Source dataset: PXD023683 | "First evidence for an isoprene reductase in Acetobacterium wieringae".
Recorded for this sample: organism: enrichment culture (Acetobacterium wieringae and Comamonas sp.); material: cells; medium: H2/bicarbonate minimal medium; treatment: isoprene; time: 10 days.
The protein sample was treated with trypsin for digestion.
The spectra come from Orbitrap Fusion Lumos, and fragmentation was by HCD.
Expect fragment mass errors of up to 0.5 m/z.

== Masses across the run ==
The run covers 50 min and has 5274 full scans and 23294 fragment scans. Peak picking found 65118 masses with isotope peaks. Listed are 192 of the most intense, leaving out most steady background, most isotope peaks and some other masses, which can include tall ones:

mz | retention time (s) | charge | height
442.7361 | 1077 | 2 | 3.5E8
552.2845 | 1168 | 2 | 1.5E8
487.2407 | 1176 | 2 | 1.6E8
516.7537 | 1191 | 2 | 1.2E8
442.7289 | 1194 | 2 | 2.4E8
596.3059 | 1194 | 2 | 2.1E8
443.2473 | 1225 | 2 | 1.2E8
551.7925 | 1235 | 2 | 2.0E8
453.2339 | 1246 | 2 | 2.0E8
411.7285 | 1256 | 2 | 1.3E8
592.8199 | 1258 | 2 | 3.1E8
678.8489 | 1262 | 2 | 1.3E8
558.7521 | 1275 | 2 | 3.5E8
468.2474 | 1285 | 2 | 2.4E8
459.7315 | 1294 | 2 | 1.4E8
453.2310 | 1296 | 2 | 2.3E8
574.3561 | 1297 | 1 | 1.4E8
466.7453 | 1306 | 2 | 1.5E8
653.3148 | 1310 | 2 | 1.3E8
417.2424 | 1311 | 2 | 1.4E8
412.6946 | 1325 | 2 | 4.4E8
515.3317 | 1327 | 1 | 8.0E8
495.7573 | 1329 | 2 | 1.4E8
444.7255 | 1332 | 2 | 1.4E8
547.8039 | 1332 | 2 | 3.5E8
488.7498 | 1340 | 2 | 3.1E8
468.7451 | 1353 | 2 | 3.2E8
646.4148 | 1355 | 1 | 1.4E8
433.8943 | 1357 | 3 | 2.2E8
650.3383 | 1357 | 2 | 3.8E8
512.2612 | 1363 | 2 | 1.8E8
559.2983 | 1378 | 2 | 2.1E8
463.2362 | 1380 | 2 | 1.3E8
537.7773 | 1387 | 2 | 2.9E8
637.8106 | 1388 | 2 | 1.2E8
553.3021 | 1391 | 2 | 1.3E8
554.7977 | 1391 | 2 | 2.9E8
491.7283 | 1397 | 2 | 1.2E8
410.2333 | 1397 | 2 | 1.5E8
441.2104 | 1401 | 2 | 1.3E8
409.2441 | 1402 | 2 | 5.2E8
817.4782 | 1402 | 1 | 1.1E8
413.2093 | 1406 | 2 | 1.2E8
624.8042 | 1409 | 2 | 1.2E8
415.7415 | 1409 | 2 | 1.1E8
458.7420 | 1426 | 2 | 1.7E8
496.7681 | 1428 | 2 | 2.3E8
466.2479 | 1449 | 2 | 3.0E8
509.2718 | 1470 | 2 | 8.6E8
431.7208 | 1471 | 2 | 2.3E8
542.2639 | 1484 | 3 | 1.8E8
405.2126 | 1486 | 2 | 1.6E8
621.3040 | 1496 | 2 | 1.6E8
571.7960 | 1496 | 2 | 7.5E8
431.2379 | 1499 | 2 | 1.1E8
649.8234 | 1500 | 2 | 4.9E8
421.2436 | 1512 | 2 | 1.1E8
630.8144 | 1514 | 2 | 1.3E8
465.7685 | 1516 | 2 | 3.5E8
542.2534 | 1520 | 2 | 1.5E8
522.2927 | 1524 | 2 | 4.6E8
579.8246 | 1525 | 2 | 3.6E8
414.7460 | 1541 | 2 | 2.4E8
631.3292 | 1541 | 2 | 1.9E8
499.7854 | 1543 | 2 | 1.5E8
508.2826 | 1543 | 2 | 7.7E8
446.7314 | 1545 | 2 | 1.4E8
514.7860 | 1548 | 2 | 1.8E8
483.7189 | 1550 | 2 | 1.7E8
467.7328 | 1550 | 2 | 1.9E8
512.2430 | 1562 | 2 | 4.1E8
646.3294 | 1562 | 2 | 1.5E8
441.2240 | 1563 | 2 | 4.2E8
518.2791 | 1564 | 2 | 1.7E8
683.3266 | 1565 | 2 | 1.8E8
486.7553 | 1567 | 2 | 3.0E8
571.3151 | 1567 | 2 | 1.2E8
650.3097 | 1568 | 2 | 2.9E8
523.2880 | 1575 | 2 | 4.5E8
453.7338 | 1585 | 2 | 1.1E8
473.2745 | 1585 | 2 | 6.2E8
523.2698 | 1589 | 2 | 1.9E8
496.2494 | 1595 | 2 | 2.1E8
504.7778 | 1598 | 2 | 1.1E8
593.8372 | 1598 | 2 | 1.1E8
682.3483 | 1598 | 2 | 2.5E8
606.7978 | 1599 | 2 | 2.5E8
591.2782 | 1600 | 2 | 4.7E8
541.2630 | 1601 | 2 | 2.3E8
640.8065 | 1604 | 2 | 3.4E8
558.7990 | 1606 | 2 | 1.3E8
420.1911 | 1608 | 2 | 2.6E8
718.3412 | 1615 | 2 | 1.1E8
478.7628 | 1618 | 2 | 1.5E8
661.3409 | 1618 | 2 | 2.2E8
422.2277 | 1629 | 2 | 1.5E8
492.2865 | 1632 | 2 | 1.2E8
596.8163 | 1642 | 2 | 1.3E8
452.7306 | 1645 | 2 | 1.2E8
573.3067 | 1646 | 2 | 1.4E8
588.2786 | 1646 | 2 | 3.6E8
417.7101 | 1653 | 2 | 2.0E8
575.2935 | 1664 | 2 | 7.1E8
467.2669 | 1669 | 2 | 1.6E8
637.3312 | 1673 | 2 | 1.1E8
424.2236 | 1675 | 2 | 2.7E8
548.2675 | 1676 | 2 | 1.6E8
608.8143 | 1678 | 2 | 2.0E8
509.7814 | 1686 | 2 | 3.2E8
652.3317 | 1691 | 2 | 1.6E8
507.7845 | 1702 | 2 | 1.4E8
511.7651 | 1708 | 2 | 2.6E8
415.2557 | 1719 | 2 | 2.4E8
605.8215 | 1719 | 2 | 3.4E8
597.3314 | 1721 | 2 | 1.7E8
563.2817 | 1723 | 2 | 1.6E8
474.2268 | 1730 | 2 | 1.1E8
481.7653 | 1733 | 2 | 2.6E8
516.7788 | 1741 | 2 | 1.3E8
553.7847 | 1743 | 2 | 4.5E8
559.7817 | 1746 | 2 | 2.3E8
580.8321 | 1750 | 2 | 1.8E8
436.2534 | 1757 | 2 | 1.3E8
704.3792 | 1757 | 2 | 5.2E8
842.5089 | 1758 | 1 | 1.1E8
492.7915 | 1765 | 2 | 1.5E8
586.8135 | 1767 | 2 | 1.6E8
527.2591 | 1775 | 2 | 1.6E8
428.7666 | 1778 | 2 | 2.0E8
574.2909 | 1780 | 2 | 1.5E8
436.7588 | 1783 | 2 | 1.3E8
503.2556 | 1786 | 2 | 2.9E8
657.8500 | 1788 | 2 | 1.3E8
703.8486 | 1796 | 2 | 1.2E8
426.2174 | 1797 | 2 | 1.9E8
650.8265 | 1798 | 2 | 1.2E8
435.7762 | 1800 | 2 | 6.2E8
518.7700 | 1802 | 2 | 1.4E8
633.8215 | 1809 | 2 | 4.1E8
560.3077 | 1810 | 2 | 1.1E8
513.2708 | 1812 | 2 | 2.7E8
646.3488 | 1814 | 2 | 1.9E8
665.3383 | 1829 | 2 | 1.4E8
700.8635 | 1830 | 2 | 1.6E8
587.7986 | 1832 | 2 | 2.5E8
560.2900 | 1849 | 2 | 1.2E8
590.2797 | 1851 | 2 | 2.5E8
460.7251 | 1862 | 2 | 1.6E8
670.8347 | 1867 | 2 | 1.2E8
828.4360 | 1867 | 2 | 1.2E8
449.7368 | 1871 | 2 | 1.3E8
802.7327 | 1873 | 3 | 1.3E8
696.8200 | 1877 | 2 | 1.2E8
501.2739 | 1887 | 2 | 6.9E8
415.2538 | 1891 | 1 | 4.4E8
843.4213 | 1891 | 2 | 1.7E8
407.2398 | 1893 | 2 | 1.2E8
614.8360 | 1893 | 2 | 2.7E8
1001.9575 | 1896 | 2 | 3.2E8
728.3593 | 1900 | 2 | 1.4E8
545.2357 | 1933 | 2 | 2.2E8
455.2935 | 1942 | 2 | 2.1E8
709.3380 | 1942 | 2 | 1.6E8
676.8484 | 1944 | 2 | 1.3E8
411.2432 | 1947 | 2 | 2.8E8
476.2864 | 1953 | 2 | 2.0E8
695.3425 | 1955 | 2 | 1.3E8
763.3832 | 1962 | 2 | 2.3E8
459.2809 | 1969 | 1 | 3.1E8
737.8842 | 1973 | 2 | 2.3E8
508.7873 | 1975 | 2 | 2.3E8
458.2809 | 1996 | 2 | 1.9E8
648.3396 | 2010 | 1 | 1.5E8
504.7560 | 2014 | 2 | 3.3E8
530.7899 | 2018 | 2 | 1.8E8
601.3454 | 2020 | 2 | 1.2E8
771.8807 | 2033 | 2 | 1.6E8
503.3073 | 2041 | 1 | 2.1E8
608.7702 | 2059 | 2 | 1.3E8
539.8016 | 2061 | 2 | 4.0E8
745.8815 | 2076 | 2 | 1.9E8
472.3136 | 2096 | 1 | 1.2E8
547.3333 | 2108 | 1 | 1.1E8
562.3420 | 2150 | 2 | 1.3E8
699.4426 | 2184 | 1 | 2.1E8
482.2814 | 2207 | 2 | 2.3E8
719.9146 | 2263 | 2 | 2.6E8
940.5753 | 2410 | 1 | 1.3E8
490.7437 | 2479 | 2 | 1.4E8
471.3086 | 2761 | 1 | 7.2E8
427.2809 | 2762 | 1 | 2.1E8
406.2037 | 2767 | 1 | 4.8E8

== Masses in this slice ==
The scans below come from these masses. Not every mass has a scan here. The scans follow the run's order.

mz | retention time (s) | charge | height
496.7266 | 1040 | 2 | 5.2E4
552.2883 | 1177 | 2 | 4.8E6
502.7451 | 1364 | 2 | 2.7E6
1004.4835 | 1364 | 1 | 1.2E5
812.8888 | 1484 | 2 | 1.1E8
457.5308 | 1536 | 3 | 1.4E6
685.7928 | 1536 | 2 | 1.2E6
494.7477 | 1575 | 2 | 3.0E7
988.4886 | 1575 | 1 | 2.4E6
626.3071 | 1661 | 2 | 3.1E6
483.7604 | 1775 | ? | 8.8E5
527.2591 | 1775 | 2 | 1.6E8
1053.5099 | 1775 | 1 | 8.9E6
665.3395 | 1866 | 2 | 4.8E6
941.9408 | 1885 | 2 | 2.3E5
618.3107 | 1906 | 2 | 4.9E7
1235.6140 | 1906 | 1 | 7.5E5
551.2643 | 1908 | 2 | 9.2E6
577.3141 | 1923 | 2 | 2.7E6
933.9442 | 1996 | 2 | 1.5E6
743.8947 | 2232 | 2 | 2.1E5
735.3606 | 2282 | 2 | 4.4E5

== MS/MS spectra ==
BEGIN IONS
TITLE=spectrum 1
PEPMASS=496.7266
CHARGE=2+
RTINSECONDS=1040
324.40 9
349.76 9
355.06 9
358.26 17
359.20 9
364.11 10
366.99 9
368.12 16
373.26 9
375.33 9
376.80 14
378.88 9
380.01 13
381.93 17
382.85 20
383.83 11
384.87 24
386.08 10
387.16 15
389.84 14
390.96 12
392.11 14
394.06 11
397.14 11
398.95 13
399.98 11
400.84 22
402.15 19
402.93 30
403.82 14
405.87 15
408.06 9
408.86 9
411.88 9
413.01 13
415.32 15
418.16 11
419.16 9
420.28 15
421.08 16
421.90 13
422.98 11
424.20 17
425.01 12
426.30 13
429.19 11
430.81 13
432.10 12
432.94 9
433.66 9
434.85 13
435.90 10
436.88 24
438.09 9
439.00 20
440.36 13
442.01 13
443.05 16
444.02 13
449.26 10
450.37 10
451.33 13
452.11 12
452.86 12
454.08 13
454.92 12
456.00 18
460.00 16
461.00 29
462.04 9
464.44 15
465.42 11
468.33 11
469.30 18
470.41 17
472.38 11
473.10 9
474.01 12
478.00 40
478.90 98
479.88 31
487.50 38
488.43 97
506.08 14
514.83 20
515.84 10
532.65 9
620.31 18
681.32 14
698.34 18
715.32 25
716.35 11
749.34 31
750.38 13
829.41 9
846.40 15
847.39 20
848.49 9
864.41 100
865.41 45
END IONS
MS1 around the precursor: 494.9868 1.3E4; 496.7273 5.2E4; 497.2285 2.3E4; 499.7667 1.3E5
Proposed peptide: KDENNNMK - very strong, 99%
Peak labels:
| m/z | ion |
|---|---|
| 373.26 | b3 |
| 487.50 | prec-H2O(2+) |
| 620.31 | y5 |
| 698.34 | b6-NH3 |
| 715.32 | b6 |
| 716.35 | b6 13C |
| 749.34 | y6 |
| 750.38 | y6 13C |
| 846.40 | b7 |
| 864.41 | y7 |
| 865.41 | y7 13C |

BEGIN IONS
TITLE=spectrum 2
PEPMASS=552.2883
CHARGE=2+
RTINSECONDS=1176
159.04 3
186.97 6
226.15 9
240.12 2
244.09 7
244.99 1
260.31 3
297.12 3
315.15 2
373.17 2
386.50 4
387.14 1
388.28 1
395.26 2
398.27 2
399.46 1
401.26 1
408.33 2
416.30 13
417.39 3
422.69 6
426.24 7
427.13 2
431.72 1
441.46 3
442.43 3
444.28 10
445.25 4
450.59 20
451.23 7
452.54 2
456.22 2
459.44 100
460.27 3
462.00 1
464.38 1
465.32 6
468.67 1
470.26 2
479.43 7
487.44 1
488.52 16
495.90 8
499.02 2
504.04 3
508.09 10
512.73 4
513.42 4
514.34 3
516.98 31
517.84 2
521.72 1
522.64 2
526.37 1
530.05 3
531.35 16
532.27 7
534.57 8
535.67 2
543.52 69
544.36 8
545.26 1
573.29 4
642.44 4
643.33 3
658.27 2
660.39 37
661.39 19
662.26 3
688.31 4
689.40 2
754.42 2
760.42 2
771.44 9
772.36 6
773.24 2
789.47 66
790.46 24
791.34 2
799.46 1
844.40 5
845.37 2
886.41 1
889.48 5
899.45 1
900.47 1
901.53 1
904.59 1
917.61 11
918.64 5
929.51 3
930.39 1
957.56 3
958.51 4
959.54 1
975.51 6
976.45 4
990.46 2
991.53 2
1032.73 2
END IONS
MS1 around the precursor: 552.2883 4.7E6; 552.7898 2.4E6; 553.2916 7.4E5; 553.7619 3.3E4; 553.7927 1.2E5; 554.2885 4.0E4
Proposed peptide: ADKEEDRIK - very strong, 99%
Peak labels:
| m/z | ion |
|---|---|
| 159.04 | a2 |
| 260.31 | y2 |
| 297.12 | b3-H2O |
| 395.26 | y6(2+) |
| 416.30 | y3 |
| 417.39 | y3 13C |
| 426.24 | b4-H2O |
| 444.28 | b4 |
| 445.25 | b4 13C |
| 459.44 | y7(2+) |
| 508.09 | y8-H2O(2+) |
| 513.42 | y4-H2O |
| 516.98 | y8(2+) |
| 531.35 | y4 |
| 532.27 | y4 13C |
| 543.52 | prec-H2O(2+) |
| 573.29 | b5 |
| 642.44 | y5-H2O |
| 660.39 | y5 |
| 661.39 | y5 13C |
| 688.31 | b6 |
| 689.40 | b6 13C |
| 771.44 | y6-H2O |
| 789.47 | y6 |
| 790.46 | y6 13C |
| 844.40 | b7 |
| 845.37 | b7 13C |
| 917.61 | y7 |
| 918.64 | y7 13C |
| 929.51 | a8 |
| 957.56 | b8 |

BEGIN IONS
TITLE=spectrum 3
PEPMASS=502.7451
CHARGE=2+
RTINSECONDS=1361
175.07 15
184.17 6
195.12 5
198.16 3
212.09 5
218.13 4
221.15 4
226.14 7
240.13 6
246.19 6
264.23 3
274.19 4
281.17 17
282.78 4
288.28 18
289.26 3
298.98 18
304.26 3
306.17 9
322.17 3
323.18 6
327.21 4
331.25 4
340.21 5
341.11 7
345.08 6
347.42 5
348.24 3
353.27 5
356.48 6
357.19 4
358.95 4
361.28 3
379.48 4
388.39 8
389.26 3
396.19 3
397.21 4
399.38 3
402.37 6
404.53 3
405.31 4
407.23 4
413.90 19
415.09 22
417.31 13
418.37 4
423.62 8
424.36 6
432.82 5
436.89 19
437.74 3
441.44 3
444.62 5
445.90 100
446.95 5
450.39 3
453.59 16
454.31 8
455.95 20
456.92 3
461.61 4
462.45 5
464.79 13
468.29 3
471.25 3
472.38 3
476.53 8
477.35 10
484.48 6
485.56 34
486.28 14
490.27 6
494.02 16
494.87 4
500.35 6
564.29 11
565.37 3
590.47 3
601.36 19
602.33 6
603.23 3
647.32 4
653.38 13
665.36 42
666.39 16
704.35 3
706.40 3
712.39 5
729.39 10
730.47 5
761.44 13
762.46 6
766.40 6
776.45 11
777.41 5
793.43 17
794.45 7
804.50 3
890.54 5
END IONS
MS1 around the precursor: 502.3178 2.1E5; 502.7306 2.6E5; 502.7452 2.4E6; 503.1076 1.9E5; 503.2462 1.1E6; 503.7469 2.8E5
Proposed peptide: NPQTM[+15.9949]EIR - very strong, 99%
Peak labels:
| m/z | ion |
|---|---|
| 175.07 | y1 |
| 184.17 | a2 |
| 195.12 | b2-NH3 |
| 212.09 | b2 |
| 288.28 | y2 |
| 322.17 | b3-H2O |
| 323.18 | b3-NH3 |
| 340.21 | b3 |
| 388.39 | y6-H2O(2+) |
| 417.31 | y3 |
| 418.37 | y3 13C |
| 436.89 | y7-H2O(2+) |
| 445.90 | y7(2+) |
| 494.02 | prec-H2O(2+) |
| 564.29 | y4 |
| 565.37 | y4 13C |
| 647.32 | y5-H2O |
| 665.36 | y5 |
| 666.39 | y5 13C |
| 793.43 | y6 |
| 794.45 | y6 13C |
| 890.54 | y7 |

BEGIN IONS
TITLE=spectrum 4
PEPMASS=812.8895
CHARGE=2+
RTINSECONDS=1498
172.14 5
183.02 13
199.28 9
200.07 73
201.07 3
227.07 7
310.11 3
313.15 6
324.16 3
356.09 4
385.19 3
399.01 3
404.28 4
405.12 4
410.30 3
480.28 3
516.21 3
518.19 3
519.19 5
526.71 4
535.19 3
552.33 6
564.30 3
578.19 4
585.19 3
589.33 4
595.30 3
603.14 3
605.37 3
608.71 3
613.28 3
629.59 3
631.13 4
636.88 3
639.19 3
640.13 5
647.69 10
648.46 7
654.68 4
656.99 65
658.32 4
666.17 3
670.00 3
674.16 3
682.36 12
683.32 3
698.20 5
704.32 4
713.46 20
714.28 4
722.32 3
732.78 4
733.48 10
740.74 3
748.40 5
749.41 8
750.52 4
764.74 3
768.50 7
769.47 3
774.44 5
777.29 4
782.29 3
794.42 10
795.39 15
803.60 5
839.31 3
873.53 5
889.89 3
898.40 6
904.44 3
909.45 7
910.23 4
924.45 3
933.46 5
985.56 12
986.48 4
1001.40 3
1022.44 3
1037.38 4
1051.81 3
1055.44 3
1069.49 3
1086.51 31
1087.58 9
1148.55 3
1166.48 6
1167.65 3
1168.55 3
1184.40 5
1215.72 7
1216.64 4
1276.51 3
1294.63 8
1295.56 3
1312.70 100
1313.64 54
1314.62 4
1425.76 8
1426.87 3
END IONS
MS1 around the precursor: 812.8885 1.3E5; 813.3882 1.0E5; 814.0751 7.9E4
Proposed peptide: AQIPETSSEYDKEK - very strong, 99%
Peak labels:
| m/z | ion |
|---|---|
| 172.14 | a2 |
| 183.02 | b2-NH3 |
| 200.07 | b2 |
| 313.15 | b3 |
| 404.28 | y3 |
| 410.30 | b4 |
| 519.19 | y4 |
| 647.69 | y11-H2O(2+) |
| 656.99 | y11(2+) |
| 682.36 | y5 |
| 683.32 | y5 13C |
| 713.46 | y12(2+) |
| 794.42 | y6-NH3 |
| 898.40 | y7 |
| 985.56 | y8 |
| 986.48 | y8 13C |
| 1069.49 | y9-NH3 |
| 1086.51 | y9 |
| 1087.58 | y9 13C |
| 1215.72 | y10 |
| 1216.64 | y10 13C |
| 1294.63 | y11-H2O |
| 1312.70 | y11 |
| 1313.64 | y11 13C |
| 1425.76 | y12 |
| 1426.87 | y12 13C |

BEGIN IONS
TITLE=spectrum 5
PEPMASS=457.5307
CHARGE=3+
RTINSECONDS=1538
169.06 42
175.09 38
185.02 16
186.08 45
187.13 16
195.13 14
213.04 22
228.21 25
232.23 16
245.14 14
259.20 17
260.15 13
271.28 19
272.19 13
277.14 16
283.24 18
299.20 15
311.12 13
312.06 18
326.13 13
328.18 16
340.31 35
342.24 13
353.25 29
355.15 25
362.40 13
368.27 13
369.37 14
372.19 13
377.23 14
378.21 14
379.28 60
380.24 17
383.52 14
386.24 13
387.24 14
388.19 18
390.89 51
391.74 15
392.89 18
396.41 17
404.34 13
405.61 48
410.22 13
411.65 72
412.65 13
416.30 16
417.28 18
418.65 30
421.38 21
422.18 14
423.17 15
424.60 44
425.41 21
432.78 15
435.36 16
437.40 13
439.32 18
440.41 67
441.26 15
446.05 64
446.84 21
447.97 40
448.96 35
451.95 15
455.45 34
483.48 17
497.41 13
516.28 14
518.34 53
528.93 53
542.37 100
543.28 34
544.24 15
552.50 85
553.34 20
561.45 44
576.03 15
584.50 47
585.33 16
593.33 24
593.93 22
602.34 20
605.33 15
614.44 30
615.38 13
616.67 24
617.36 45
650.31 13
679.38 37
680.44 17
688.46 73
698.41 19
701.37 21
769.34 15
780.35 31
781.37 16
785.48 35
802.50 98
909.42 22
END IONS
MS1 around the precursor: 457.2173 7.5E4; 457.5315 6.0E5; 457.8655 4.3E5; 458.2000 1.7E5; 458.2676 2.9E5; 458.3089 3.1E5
Proposed peptide: GQEM[+15.9949]ETHYFGR - very strong, 99%
Peak labels:
| m/z | ion |
|---|---|
| 175.09 | y1 |
| 186.08 | b2 |
| 232.23 | y2 |
| 340.31 | y5(2+) |
| 379.28 | y3 |
| 380.24 | y3 13C |
| 390.89 | y6(2+) |
| 455.45 | y7(2+) |
| 528.93 | y8(2+) |
| 542.37 | y4 |
| 543.28 | y4 13C |
| 593.33 | y9(2+) |
| 679.38 | y5 |
| 680.44 | y5 13C |
| 780.35 | y6 |
| 781.37 | y6 13C |
| 909.42 | y7 |

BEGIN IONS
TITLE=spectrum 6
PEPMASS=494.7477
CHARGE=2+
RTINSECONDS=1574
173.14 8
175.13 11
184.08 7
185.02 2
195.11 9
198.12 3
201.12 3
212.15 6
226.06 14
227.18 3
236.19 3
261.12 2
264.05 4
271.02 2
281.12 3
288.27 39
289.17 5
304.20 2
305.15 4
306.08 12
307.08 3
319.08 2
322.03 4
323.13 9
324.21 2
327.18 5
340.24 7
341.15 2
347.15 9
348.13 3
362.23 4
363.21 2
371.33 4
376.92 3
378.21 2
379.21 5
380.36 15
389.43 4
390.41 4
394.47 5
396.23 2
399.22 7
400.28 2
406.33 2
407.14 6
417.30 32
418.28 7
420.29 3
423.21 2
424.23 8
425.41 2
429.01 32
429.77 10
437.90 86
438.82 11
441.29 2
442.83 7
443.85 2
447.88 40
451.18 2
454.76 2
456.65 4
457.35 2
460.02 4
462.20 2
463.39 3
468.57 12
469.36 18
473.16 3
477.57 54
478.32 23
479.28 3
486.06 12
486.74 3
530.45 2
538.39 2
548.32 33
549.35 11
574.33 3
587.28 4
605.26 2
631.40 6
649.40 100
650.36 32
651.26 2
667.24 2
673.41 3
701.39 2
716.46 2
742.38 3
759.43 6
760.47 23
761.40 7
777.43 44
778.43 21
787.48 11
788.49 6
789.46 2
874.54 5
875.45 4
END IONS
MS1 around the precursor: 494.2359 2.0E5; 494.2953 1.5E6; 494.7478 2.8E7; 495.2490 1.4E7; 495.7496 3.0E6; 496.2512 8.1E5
Compared with scan 3, the neutral mass is about 15.99 Da lighter. The peaks in common include that scan's b2, b3, y1, y2 and y3. Shifted by that mass, divided by the ion's charge: scan 3's y4 to 548.32, y5 to 649.40, y6 to 777.43, y7 to 874.54, y7(2+) to 437.90.
Proposed peptide: NPQTMEIR - very strong, 99%
Peak labels:
| m/z | ion |
|---|---|
| 175.13 | y1 |
| 184.08 | a2 |
| 195.11 | b2-NH3 |
| 212.15 | b2 |
| 288.27 | y2 |
| 323.13 | b3-NH3 |
| 340.24 | b3 |
| 380.36 | y6-H2O(2+) |
| 417.30 | y3 |
| 418.28 | y3 13C |
| 423.21 | b4-H2O |
| 424.23 | b4-NH3 |
| 425.41 | b4-NH3 13C |
| 437.90 | y7(2+) |
| 441.29 | b4 |
| 486.06 | prec-H2O(2+) |
| 548.32 | y4 |
| 549.35 | y4 13C |
| 631.40 | y5-H2O |
| 649.40 | y5 |
| 650.36 | y5 13C |
| 759.43 | y6-H2O |
| 760.47 | y6-NH3 |
| 761.40 | y6-NH3 13C |
| 777.43 | y6 |
| 778.43 | y6 13C |
| 874.54 | y7 |

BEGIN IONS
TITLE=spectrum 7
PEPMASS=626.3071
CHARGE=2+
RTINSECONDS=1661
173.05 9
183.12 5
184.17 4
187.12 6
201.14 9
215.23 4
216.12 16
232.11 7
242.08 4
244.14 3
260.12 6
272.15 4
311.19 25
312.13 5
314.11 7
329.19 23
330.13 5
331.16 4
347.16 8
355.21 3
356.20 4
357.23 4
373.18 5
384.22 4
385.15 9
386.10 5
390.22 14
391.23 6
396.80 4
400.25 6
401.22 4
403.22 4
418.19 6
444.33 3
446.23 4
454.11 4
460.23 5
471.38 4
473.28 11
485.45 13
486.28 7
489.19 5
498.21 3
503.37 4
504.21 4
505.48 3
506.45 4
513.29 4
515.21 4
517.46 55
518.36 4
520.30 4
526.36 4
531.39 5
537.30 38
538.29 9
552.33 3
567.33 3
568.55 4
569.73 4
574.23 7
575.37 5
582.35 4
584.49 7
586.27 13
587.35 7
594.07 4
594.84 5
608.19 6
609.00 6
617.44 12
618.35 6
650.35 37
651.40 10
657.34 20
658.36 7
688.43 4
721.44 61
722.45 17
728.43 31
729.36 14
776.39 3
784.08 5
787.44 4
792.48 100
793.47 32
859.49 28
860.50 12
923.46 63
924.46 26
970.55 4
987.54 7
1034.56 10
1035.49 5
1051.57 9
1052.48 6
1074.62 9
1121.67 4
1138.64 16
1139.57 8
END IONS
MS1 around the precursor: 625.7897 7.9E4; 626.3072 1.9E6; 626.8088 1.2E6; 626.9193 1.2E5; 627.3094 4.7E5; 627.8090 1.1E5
Proposed peptide: LSQMAAIM[+15.9949]NEK - very strong, 99%
Peak labels:
| m/z | ion |
|---|---|
| 173.05 | a2 |
| 183.12 | b2-H2O |
| 201.14 | b2 |
| 311.19 | b3-H2O |
| 329.19 | b3 |
| 373.18 | y3-NH3 |
| 390.22 | y3 |
| 460.23 | b4 |
| 513.29 | b5-H2O |
| 517.46 | y9-H2O(2+) |
| 520.30 | y4-NH3 |
| 531.39 | b5 |
| 537.30 | y4 |
| 538.29 | y4 13C |
| 617.44 | prec-H2O(2+) |
| 650.35 | y5 |
| 651.40 | y5 13C |
| 721.44 | y6 |
| 722.45 | y6 13C |
| 792.48 | y7 |
| 793.47 | y7 13C |
| 923.46 | y8 |
| 924.46 | y8 13C |
| 1034.56 | y9-NH3 |
| 1035.49 | y9-NH3 13C |
| 1051.57 | y9 |
| 1052.48 | y9 13C |
| 1138.64 | y10 |
| 1139.57 | y10 13C |

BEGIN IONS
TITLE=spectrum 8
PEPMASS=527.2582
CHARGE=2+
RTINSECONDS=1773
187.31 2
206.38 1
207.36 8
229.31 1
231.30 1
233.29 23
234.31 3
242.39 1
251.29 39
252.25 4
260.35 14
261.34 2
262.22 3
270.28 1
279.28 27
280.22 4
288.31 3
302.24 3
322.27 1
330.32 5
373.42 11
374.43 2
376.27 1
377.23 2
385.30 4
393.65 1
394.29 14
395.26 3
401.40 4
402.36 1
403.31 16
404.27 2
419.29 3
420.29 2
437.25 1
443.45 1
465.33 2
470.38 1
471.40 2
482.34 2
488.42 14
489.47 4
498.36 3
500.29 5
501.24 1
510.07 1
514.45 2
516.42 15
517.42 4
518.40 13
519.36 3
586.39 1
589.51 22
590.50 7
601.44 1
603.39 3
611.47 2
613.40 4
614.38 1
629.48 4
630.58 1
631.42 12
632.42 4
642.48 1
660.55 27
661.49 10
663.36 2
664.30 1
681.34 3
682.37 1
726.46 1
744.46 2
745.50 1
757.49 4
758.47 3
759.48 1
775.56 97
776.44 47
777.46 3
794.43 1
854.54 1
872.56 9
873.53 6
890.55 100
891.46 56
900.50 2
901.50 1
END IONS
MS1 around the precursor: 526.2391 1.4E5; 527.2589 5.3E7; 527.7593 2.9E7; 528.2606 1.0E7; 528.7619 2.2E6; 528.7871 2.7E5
Proposed peptide: YDDATDIIK - very strong, 99%
Peak labels:
| m/z | ion |
|---|---|
| 251.29 | a2 |
| 260.35 | y2 |
| 279.28 | b2 |
| 373.42 | y3 |
| 374.43 | y3 13C |
| 394.29 | b3 |
| 395.26 | b3 13C |
| 471.40 | y4-NH3 |
| 488.42 | y4 |
| 489.47 | y4 13C |
| 518.40 | prec-H2O(2+) |
| 589.51 | y5 |
| 590.50 | y5 13C |
| 660.55 | y6 |
| 661.49 | y6 13C |
| 681.34 | b6 |
| 682.37 | b6 13C |
| 757.49 | y7-H2O |
| 775.56 | y7 |
| 776.44 | y7 13C |
| 872.56 | y8-H2O |
| 890.55 | y8 |
| 891.46 | y8 13C |

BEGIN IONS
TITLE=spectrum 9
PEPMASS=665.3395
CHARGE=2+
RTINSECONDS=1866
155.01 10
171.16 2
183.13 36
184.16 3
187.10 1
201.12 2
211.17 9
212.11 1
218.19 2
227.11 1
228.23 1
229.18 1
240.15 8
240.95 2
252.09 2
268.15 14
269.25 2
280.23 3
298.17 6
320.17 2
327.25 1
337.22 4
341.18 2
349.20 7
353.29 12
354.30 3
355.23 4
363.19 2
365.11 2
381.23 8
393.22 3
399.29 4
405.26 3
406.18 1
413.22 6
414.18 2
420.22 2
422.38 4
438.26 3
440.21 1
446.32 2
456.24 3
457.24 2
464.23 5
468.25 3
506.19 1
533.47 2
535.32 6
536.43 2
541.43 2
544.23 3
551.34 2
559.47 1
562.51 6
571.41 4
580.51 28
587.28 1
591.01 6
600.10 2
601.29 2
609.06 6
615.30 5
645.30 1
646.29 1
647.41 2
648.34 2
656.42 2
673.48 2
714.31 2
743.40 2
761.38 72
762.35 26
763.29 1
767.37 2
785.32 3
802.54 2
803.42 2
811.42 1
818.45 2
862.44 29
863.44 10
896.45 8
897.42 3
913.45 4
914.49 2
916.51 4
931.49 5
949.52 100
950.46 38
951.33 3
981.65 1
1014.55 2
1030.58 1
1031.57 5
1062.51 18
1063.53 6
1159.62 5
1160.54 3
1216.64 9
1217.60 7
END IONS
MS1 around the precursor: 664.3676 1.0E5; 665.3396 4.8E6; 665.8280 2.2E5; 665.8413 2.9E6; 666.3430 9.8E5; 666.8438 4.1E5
Proposed peptide: IGPISTPEADMAK - very strong, 99%
Peak labels:
| m/z | ion |
|---|---|
| 171.16 | b2 |
| 218.19 | y2 |
| 240.15 | a3 |
| 268.15 | b3 |
| 349.20 | y3 |
| 353.29 | a4 |
| 381.23 | b4 |
| 446.32 | y4-H2O |
| 464.23 | y4 |
| 468.25 | b5 |
| 535.32 | y5 |
| 536.43 | y5 13C |
| 580.51 | y11(2+) |
| 743.40 | y7-H2O |
| 761.38 | y7 |
| 762.35 | y7 13C |
| 862.44 | y8 |
| 863.44 | y8 13C |
| 931.49 | y9-H2O |
| 949.52 | y9 |
| 950.46 | y9 13C |
| 1062.51 | y10 |
| 1063.53 | y10 13C |
| 1159.62 | y11 |
| 1160.54 | y11 13C |
| 1216.64 | y12 |
| 1217.60 | y12 13C |

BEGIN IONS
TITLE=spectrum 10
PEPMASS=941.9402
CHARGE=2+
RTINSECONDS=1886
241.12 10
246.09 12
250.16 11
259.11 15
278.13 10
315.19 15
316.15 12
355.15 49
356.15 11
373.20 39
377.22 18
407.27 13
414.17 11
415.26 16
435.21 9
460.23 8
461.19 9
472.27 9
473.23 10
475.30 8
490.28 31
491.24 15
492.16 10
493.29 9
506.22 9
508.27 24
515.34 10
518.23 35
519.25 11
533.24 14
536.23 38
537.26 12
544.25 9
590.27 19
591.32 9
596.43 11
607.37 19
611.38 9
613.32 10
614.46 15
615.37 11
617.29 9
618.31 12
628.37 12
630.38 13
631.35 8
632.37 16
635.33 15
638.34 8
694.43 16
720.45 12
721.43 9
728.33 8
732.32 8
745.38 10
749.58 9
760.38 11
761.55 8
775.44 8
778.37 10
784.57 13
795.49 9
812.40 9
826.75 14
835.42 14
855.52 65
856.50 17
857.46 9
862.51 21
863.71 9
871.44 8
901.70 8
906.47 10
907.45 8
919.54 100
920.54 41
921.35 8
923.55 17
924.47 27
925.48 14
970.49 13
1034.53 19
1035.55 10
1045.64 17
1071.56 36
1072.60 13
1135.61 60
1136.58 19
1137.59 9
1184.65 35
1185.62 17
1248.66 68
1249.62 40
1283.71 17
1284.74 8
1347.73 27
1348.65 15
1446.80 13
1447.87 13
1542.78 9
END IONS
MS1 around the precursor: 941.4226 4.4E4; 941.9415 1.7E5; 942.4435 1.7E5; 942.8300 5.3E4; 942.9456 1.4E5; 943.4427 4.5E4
Proposed peptide: EENYVITDPQSAEM[+15.9949]IK - very strong, 99%
Peak labels:
| m/z | ion |
|---|---|
| 241.12 | b2-H2O |
| 259.11 | b2 |
| 355.15 | b3-H2O |
| 373.20 | b3 |
| 407.27 | y3 |
| 460.23 | y8(2+) |
| 508.27 | a4 |
| 518.23 | b4-H2O |
| 536.23 | b4 or y4 |
| 607.37 | y5 |
| 617.29 | b5-H2O |
| 618.31 | b5-NH3 |
| 635.33 | b5 |
| 694.43 | y6 |
| 720.45 | a6 |
| 919.54 | y8 |
| 920.54 | y8 13C |
| 1034.53 | y9 |
| 1035.55 | y9 13C |
| 1135.61 | y10 |
| 1136.58 | y10 13C |
| 1248.66 | y11 |
| 1249.62 | y11 13C |
| 1347.73 | y12 |
| 1348.65 | y12 13C |

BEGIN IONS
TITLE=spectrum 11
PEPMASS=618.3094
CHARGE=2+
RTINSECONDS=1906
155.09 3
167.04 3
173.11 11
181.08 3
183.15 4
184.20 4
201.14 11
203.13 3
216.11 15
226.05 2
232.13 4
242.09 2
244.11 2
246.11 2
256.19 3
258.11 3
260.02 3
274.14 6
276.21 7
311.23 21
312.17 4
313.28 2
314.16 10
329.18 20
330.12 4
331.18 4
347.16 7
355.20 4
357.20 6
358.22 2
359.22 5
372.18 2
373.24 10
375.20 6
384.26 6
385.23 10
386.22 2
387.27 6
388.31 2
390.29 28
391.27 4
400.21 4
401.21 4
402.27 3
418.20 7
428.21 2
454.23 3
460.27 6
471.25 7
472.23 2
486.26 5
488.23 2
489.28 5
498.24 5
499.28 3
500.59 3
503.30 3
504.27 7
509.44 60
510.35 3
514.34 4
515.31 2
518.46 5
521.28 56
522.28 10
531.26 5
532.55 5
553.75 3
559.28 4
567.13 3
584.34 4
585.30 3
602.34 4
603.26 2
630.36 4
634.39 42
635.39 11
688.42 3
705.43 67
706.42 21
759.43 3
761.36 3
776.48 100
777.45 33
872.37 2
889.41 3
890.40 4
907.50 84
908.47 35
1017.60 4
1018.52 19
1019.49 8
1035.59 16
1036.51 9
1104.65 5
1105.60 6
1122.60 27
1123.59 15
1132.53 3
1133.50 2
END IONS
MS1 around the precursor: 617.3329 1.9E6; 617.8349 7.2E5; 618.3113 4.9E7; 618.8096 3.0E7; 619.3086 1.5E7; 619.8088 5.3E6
Compared with scan 7, this peptide measures about 16.00 Da lighter. Recurring here: that scan's b2, b3, b4, b5 and y3. Shifted by that mass: scan 7's y4 to 521.28, y5 to 634.39, y6 to 705.43, y7 to 776.48, y8 to 907.50.
Proposed peptide: LSQMAAIMNEK - very strong, 99%
Peak labels:
| m/z | ion |
|---|---|
| 173.11 | a2 |
| 183.15 | b2-H2O |
| 201.14 | b2 |
| 276.21 | y2 |
| 311.23 | b3-H2O |
| 329.18 | b3 |
| 373.24 | y3-NH3 |
| 390.29 | y3 |
| 391.27 | y3 13C |
| 460.27 | b4 |
| 504.27 | y4-NH3 |
| 509.44 | y9-H2O(2+) |
| 514.34 | b5-NH3 |
| 521.28 | y4 |
| 522.28 | y4 13C |
| 531.26 | b5 |
| 584.34 | b6-H2O |
| 602.34 | b6 |
| 634.39 | y5 |
| 635.39 | y5 13C |
| 688.42 | y6-NH3 |
| 705.43 | y6 |
| 706.42 | y6 13C |
| 759.43 | y7-NH3 |
| 776.48 | y7 |
| 777.45 | y7 13C |
| 907.50 | y8 |
| 908.47 | y8 13C |
| 1017.60 | y9-H2O |
| 1018.52 | y9-NH3 |
| 1019.49 | y9-NH3 13C |
| 1035.59 | y9 |
| 1036.51 | y9 13C |
| 1104.65 | y10-H2O |
| 1105.60 | y10-NH3 |
| 1122.60 | y10 |
| 1123.59 | y10 13C |

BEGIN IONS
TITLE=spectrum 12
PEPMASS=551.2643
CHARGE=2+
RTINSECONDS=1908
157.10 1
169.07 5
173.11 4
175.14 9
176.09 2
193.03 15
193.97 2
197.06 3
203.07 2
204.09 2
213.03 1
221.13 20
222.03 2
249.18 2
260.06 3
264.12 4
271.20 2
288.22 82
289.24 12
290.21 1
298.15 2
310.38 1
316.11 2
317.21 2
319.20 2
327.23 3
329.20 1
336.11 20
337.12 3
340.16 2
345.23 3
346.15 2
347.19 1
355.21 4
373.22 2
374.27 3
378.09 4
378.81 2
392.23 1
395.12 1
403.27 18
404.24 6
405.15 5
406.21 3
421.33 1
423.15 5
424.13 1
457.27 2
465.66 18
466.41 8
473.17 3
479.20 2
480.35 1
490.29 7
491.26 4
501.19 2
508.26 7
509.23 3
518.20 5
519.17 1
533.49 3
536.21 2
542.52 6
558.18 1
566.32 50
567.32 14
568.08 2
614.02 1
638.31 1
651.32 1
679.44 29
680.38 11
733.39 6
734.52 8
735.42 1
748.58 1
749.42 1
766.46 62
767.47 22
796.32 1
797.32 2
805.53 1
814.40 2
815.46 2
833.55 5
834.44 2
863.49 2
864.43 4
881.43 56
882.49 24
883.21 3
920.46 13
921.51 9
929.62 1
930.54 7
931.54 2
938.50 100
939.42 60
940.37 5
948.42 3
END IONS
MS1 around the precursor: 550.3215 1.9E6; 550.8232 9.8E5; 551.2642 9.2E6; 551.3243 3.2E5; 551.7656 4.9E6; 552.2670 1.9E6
Proposed peptide: YGDSLYDIR - very strong, 99%
Peak labels:
| m/z | ion |
|---|---|
| 175.14 | y1 |
| 193.03 | a2 |
| 221.13 | b2 |
| 288.22 | y2 |
| 336.11 | b3 |
| 403.27 | y3 |
| 404.24 | y3 13C |
| 423.15 | b4 |
| 424.13 | b4 13C |
| 508.26 | a5 |
| 518.20 | b5-H2O |
| 519.17 | b5-H2O 13C |
| 566.32 | y4 |
| 567.32 | y4 13C |
| 679.44 | y5 |
| 680.38 | y5 13C |
| 766.46 | y6 |
| 767.47 | y6 13C |
| 814.40 | b7 |
| 863.49 | y7-H2O |
| 864.43 | y7-NH3 |
| 881.43 | y7 |
| 882.49 | y7 13C |
| 920.46 | y8-H2O |
| 938.50 | y8 |
| 939.42 | y8 13C |

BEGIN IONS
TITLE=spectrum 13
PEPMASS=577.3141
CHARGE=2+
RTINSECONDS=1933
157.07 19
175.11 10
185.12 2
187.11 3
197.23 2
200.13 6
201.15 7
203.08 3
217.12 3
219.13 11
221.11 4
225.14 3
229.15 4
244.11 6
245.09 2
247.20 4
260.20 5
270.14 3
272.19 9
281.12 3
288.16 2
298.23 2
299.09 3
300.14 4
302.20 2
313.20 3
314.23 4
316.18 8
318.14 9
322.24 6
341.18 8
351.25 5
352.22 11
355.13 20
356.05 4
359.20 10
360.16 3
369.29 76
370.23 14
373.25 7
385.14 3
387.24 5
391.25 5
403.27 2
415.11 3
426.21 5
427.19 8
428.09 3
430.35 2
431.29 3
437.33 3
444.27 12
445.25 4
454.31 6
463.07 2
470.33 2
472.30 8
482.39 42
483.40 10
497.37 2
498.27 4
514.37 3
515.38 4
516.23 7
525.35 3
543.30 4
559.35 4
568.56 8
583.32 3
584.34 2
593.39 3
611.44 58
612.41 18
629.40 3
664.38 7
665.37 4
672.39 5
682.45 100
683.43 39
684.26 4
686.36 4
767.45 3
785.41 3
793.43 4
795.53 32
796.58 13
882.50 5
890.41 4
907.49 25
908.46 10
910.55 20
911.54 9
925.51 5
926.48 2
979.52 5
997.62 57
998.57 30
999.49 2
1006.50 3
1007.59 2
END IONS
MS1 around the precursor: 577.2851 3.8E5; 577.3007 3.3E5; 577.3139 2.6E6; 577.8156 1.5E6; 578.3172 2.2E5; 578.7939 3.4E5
Proposed peptide: GVSDLAELPPR - very strong, 99%
Peak labels:
| m/z | ion |
|---|---|
| 157.07 | b2 |
| 175.11 | y1 |
| 244.11 | b3 |
| 272.19 | y2 |
| 341.18 | b4-H2O |
| 351.25 | y3-H2O |
| 352.22 | y3-NH3 |
| 359.20 | b4 |
| 360.16 | b4 13C |
| 369.29 | y3 |
| 370.23 | y3 13C |
| 444.27 | a5 |
| 454.31 | b5-H2O |
| 472.30 | b5 |
| 482.39 | y4 |
| 483.40 | y4 13C |
| 525.35 | b6-H2O |
| 543.30 | b6 |
| 568.56 | prec-H2O(2+) |
| 593.39 | y5-H2O |
| 611.44 | y5 |
| 612.41 | y5 13C |
| 672.39 | b7 |
| 682.45 | y6 |
| 683.43 | y6 13C |
| 767.45 | b8-H2O |
| 785.41 | b8 |
| 795.53 | y7 |
| 796.58 | y7 13C |
| 882.50 | b9 |
| 910.55 | y8 |
| 911.54 | y8 13C |
| 997.62 | y9 |
| 998.57 | y9 13C |

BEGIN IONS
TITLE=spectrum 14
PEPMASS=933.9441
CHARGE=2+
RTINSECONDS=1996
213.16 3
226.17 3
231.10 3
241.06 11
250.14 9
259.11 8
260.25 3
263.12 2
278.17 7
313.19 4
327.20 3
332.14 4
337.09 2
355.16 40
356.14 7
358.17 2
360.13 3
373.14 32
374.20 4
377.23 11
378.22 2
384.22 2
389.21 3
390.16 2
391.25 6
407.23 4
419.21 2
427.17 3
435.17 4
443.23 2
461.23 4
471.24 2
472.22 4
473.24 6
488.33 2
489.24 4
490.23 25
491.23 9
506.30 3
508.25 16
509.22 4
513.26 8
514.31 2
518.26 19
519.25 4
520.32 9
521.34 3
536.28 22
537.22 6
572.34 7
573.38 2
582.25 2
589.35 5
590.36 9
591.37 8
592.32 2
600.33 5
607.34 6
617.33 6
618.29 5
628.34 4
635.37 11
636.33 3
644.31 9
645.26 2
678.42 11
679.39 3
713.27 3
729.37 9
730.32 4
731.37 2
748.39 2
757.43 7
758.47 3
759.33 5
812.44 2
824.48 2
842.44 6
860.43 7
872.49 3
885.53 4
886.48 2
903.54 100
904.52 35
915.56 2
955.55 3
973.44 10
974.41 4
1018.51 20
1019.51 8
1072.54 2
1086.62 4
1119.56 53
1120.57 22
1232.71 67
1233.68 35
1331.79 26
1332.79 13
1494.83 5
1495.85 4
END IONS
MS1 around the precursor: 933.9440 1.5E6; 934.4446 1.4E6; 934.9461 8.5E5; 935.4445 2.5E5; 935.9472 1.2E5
Against scan 10, the neutral mass is about 15.99 Da lighter. Recurring here: that scan's b2, b3 and b5. Moved by the same mass: scan 10's y3 to 391.25, y5 to 591.37, y6 to 678.42, y8 to 903.54, y9 to 1018.51.
Proposed peptide: EENYVITDPQSAEMIK - very strong, 99%
Peak labels:
| m/z | ion |
|---|---|
| 231.10 | a2 |
| 241.06 | b2-H2O |
| 259.11 | b2 |
| 260.25 | y2 |
| 355.16 | b3-H2O |
| 373.14 | b3 |
| 391.25 | y3 |
| 508.25 | a4 |
| 518.26 | b4-H2O |
| 520.32 | y4 |
| 521.34 | y4 13C |
| 536.28 | b4 |
| 537.22 | b4 13C |
| 591.37 | y5 |
| 592.32 | y5 13C |
| 607.34 | a5 |
| 617.33 | b5-H2O |
| 635.37 | b5 |
| 636.33 | b5 13C |
| 678.42 | y6 |
| 679.39 | y6 13C |
| 748.39 | b6 |
| 885.53 | y8-H2O |
| 903.54 | y8 |
| 904.52 | y8 13C |
| 1018.51 | y9 |
| 1019.51 | y9 13C |
| 1119.56 | y10 |
| 1120.57 | y10 13C |
| 1232.71 | y11 |
| 1233.68 | y11 13C |
| 1331.79 | y12 |
| 1332.79 | y12 13C |
| 1494.83 | y13 |
| 1495.85 | y13 13C |

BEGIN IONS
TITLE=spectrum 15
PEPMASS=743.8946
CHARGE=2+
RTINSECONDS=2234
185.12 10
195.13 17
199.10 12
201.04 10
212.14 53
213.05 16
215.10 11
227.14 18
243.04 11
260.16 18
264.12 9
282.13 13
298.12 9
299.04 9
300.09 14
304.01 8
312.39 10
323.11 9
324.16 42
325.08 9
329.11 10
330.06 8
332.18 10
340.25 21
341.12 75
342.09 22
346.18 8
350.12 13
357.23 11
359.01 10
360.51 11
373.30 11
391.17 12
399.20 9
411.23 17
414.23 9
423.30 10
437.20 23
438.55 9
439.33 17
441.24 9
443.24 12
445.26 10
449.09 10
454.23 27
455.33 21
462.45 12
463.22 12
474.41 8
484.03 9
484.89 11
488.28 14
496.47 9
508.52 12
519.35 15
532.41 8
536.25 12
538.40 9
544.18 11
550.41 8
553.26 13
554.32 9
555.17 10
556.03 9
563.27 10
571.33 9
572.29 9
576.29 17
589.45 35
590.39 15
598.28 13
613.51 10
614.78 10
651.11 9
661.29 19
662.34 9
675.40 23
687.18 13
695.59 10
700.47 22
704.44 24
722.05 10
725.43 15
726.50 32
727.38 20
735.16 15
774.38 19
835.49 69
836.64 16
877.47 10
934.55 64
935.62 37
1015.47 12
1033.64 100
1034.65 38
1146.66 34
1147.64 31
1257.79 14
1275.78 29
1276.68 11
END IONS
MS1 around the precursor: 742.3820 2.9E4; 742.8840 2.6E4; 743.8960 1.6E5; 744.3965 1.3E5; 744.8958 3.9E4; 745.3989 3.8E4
Proposed peptide: NPEIVVMDTDIIK - very strong, 99%
Peak labels:
| m/z | ion |
|---|---|
| 195.13 | b2-NH3 |
| 212.14 | b2 |
| 260.16 | y2 |
| 323.11 | b3-H2O |
| 324.16 | b3-NH3 |
| 341.12 | b3 |
| 373.30 | y3 |
| 437.20 | b4-NH3 |
| 454.23 | b4 |
| 488.28 | y4 |
| 536.25 | b5-NH3 |
| 553.26 | b5 |
| 589.45 | y5 |
| 590.39 | y5 13C |
| 704.44 | y6 |
| 735.16 | prec-H2O(2+) |
| 835.49 | y7 |
| 836.64 | y7 13C |
| 934.55 | y8 |
| 935.62 | y8 13C |
| 1033.64 | y9 |
| 1034.65 | y9 13C |
| 1146.66 | y10 |
| 1147.64 | y10 13C |
| 1275.78 | y11 |
| 1276.68 | y11 13C |

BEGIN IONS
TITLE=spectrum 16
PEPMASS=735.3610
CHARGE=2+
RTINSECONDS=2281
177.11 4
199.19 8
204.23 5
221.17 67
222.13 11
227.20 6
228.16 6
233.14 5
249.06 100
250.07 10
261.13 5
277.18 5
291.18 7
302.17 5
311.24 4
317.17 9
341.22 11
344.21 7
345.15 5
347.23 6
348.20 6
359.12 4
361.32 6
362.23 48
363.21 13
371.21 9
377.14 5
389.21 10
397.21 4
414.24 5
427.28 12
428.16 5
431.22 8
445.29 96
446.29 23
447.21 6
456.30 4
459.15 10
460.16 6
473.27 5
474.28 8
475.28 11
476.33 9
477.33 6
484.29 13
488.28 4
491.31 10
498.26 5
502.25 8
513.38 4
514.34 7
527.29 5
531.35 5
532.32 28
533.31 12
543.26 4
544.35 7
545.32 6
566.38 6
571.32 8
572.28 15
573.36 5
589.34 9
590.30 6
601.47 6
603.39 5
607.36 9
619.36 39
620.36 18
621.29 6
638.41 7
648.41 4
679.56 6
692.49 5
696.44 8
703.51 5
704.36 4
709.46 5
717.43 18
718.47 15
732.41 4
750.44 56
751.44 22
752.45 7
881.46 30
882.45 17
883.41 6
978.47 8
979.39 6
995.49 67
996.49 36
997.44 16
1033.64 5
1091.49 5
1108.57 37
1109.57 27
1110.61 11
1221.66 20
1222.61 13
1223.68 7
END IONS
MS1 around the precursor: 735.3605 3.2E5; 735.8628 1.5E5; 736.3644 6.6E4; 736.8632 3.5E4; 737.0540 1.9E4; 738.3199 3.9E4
Proposed peptide: TFLLNMMSSPGSGK - very strong, 99%
Peak labels:
| m/z | ion |
|---|---|
| 204.23 | y2 |
| 221.17 | a2 |
| 249.06 | b2 |
| 291.18 | y3 |
| 344.21 | b3-H2O |
| 348.20 | y4 |
| 362.23 | b3 |
| 363.21 | b3 13C |
| 427.28 | y5-H2O |
| 445.29 | y5 |
| 446.29 | y5 13C |
| 475.28 | b4 |
| 498.26 | y10(2+) |
| 514.34 | y6-H2O |
| 532.32 | y6 |
| 533.31 | y6 13C |
| 571.32 | b5-H2O |
| 572.28 | b5-NH3 |
| 573.36 | b5-NH3 13C |
| 589.34 | b5 |
| 619.36 | y7 |
| 620.36 | y7 13C |
| 692.49 | a6 |
| 703.51 | b6-NH3 |
| 732.41 | y8-H2O |
| 750.44 | y8 |
| 751.44 | y8 13C |
| 881.46 | y9 |
| 882.45 | y9 13C |
| 978.47 | y10-NH3 |
| 979.39 | y10-NH3 13C |
| 995.49 | y10 |
| 996.49 | y10 13C |
| 1091.49 | y11-NH3 |
| 1108.57 | y11 |
| 1109.57 | y11 13C |
| 1221.66 | y12 |
| 1222.61 | y12 13C |

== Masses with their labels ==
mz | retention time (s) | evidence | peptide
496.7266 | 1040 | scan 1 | KDENNNMK
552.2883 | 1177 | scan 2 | ADKEEDRIK
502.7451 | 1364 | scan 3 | NPQTM[+15.9949]EIR
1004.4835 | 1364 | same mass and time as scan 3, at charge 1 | NPQTM[+15.9949]EIR
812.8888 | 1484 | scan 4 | AQIPETSSEYDKEK
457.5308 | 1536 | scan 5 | GQEM[+15.9949]ETHYFGR
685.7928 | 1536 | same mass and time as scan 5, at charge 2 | GQEM[+15.9949]ETHYFGR
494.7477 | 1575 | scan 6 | NPQTMEIR
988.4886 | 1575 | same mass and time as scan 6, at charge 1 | NPQTMEIR
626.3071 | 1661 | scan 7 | LSQMAAIM[+15.9949]NEK
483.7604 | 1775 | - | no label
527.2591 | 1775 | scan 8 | YDDATDIIK
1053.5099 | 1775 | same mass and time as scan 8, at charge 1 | YDDATDIIK
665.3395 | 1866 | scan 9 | IGPISTPEADMAK
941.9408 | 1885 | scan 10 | EENYVITDPQSAEM[+15.9949]IK
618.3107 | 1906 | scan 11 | LSQMAAIMNEK
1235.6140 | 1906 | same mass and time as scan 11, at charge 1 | LSQMAAIMNEK
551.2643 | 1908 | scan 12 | YGDSLYDIR
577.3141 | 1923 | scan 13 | GVSDLAELPPR
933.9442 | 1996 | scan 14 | EENYVITDPQSAEMIK
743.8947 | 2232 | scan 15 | NPEIVVMDTDIIK
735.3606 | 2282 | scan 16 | TFLLNMMSSPGSGK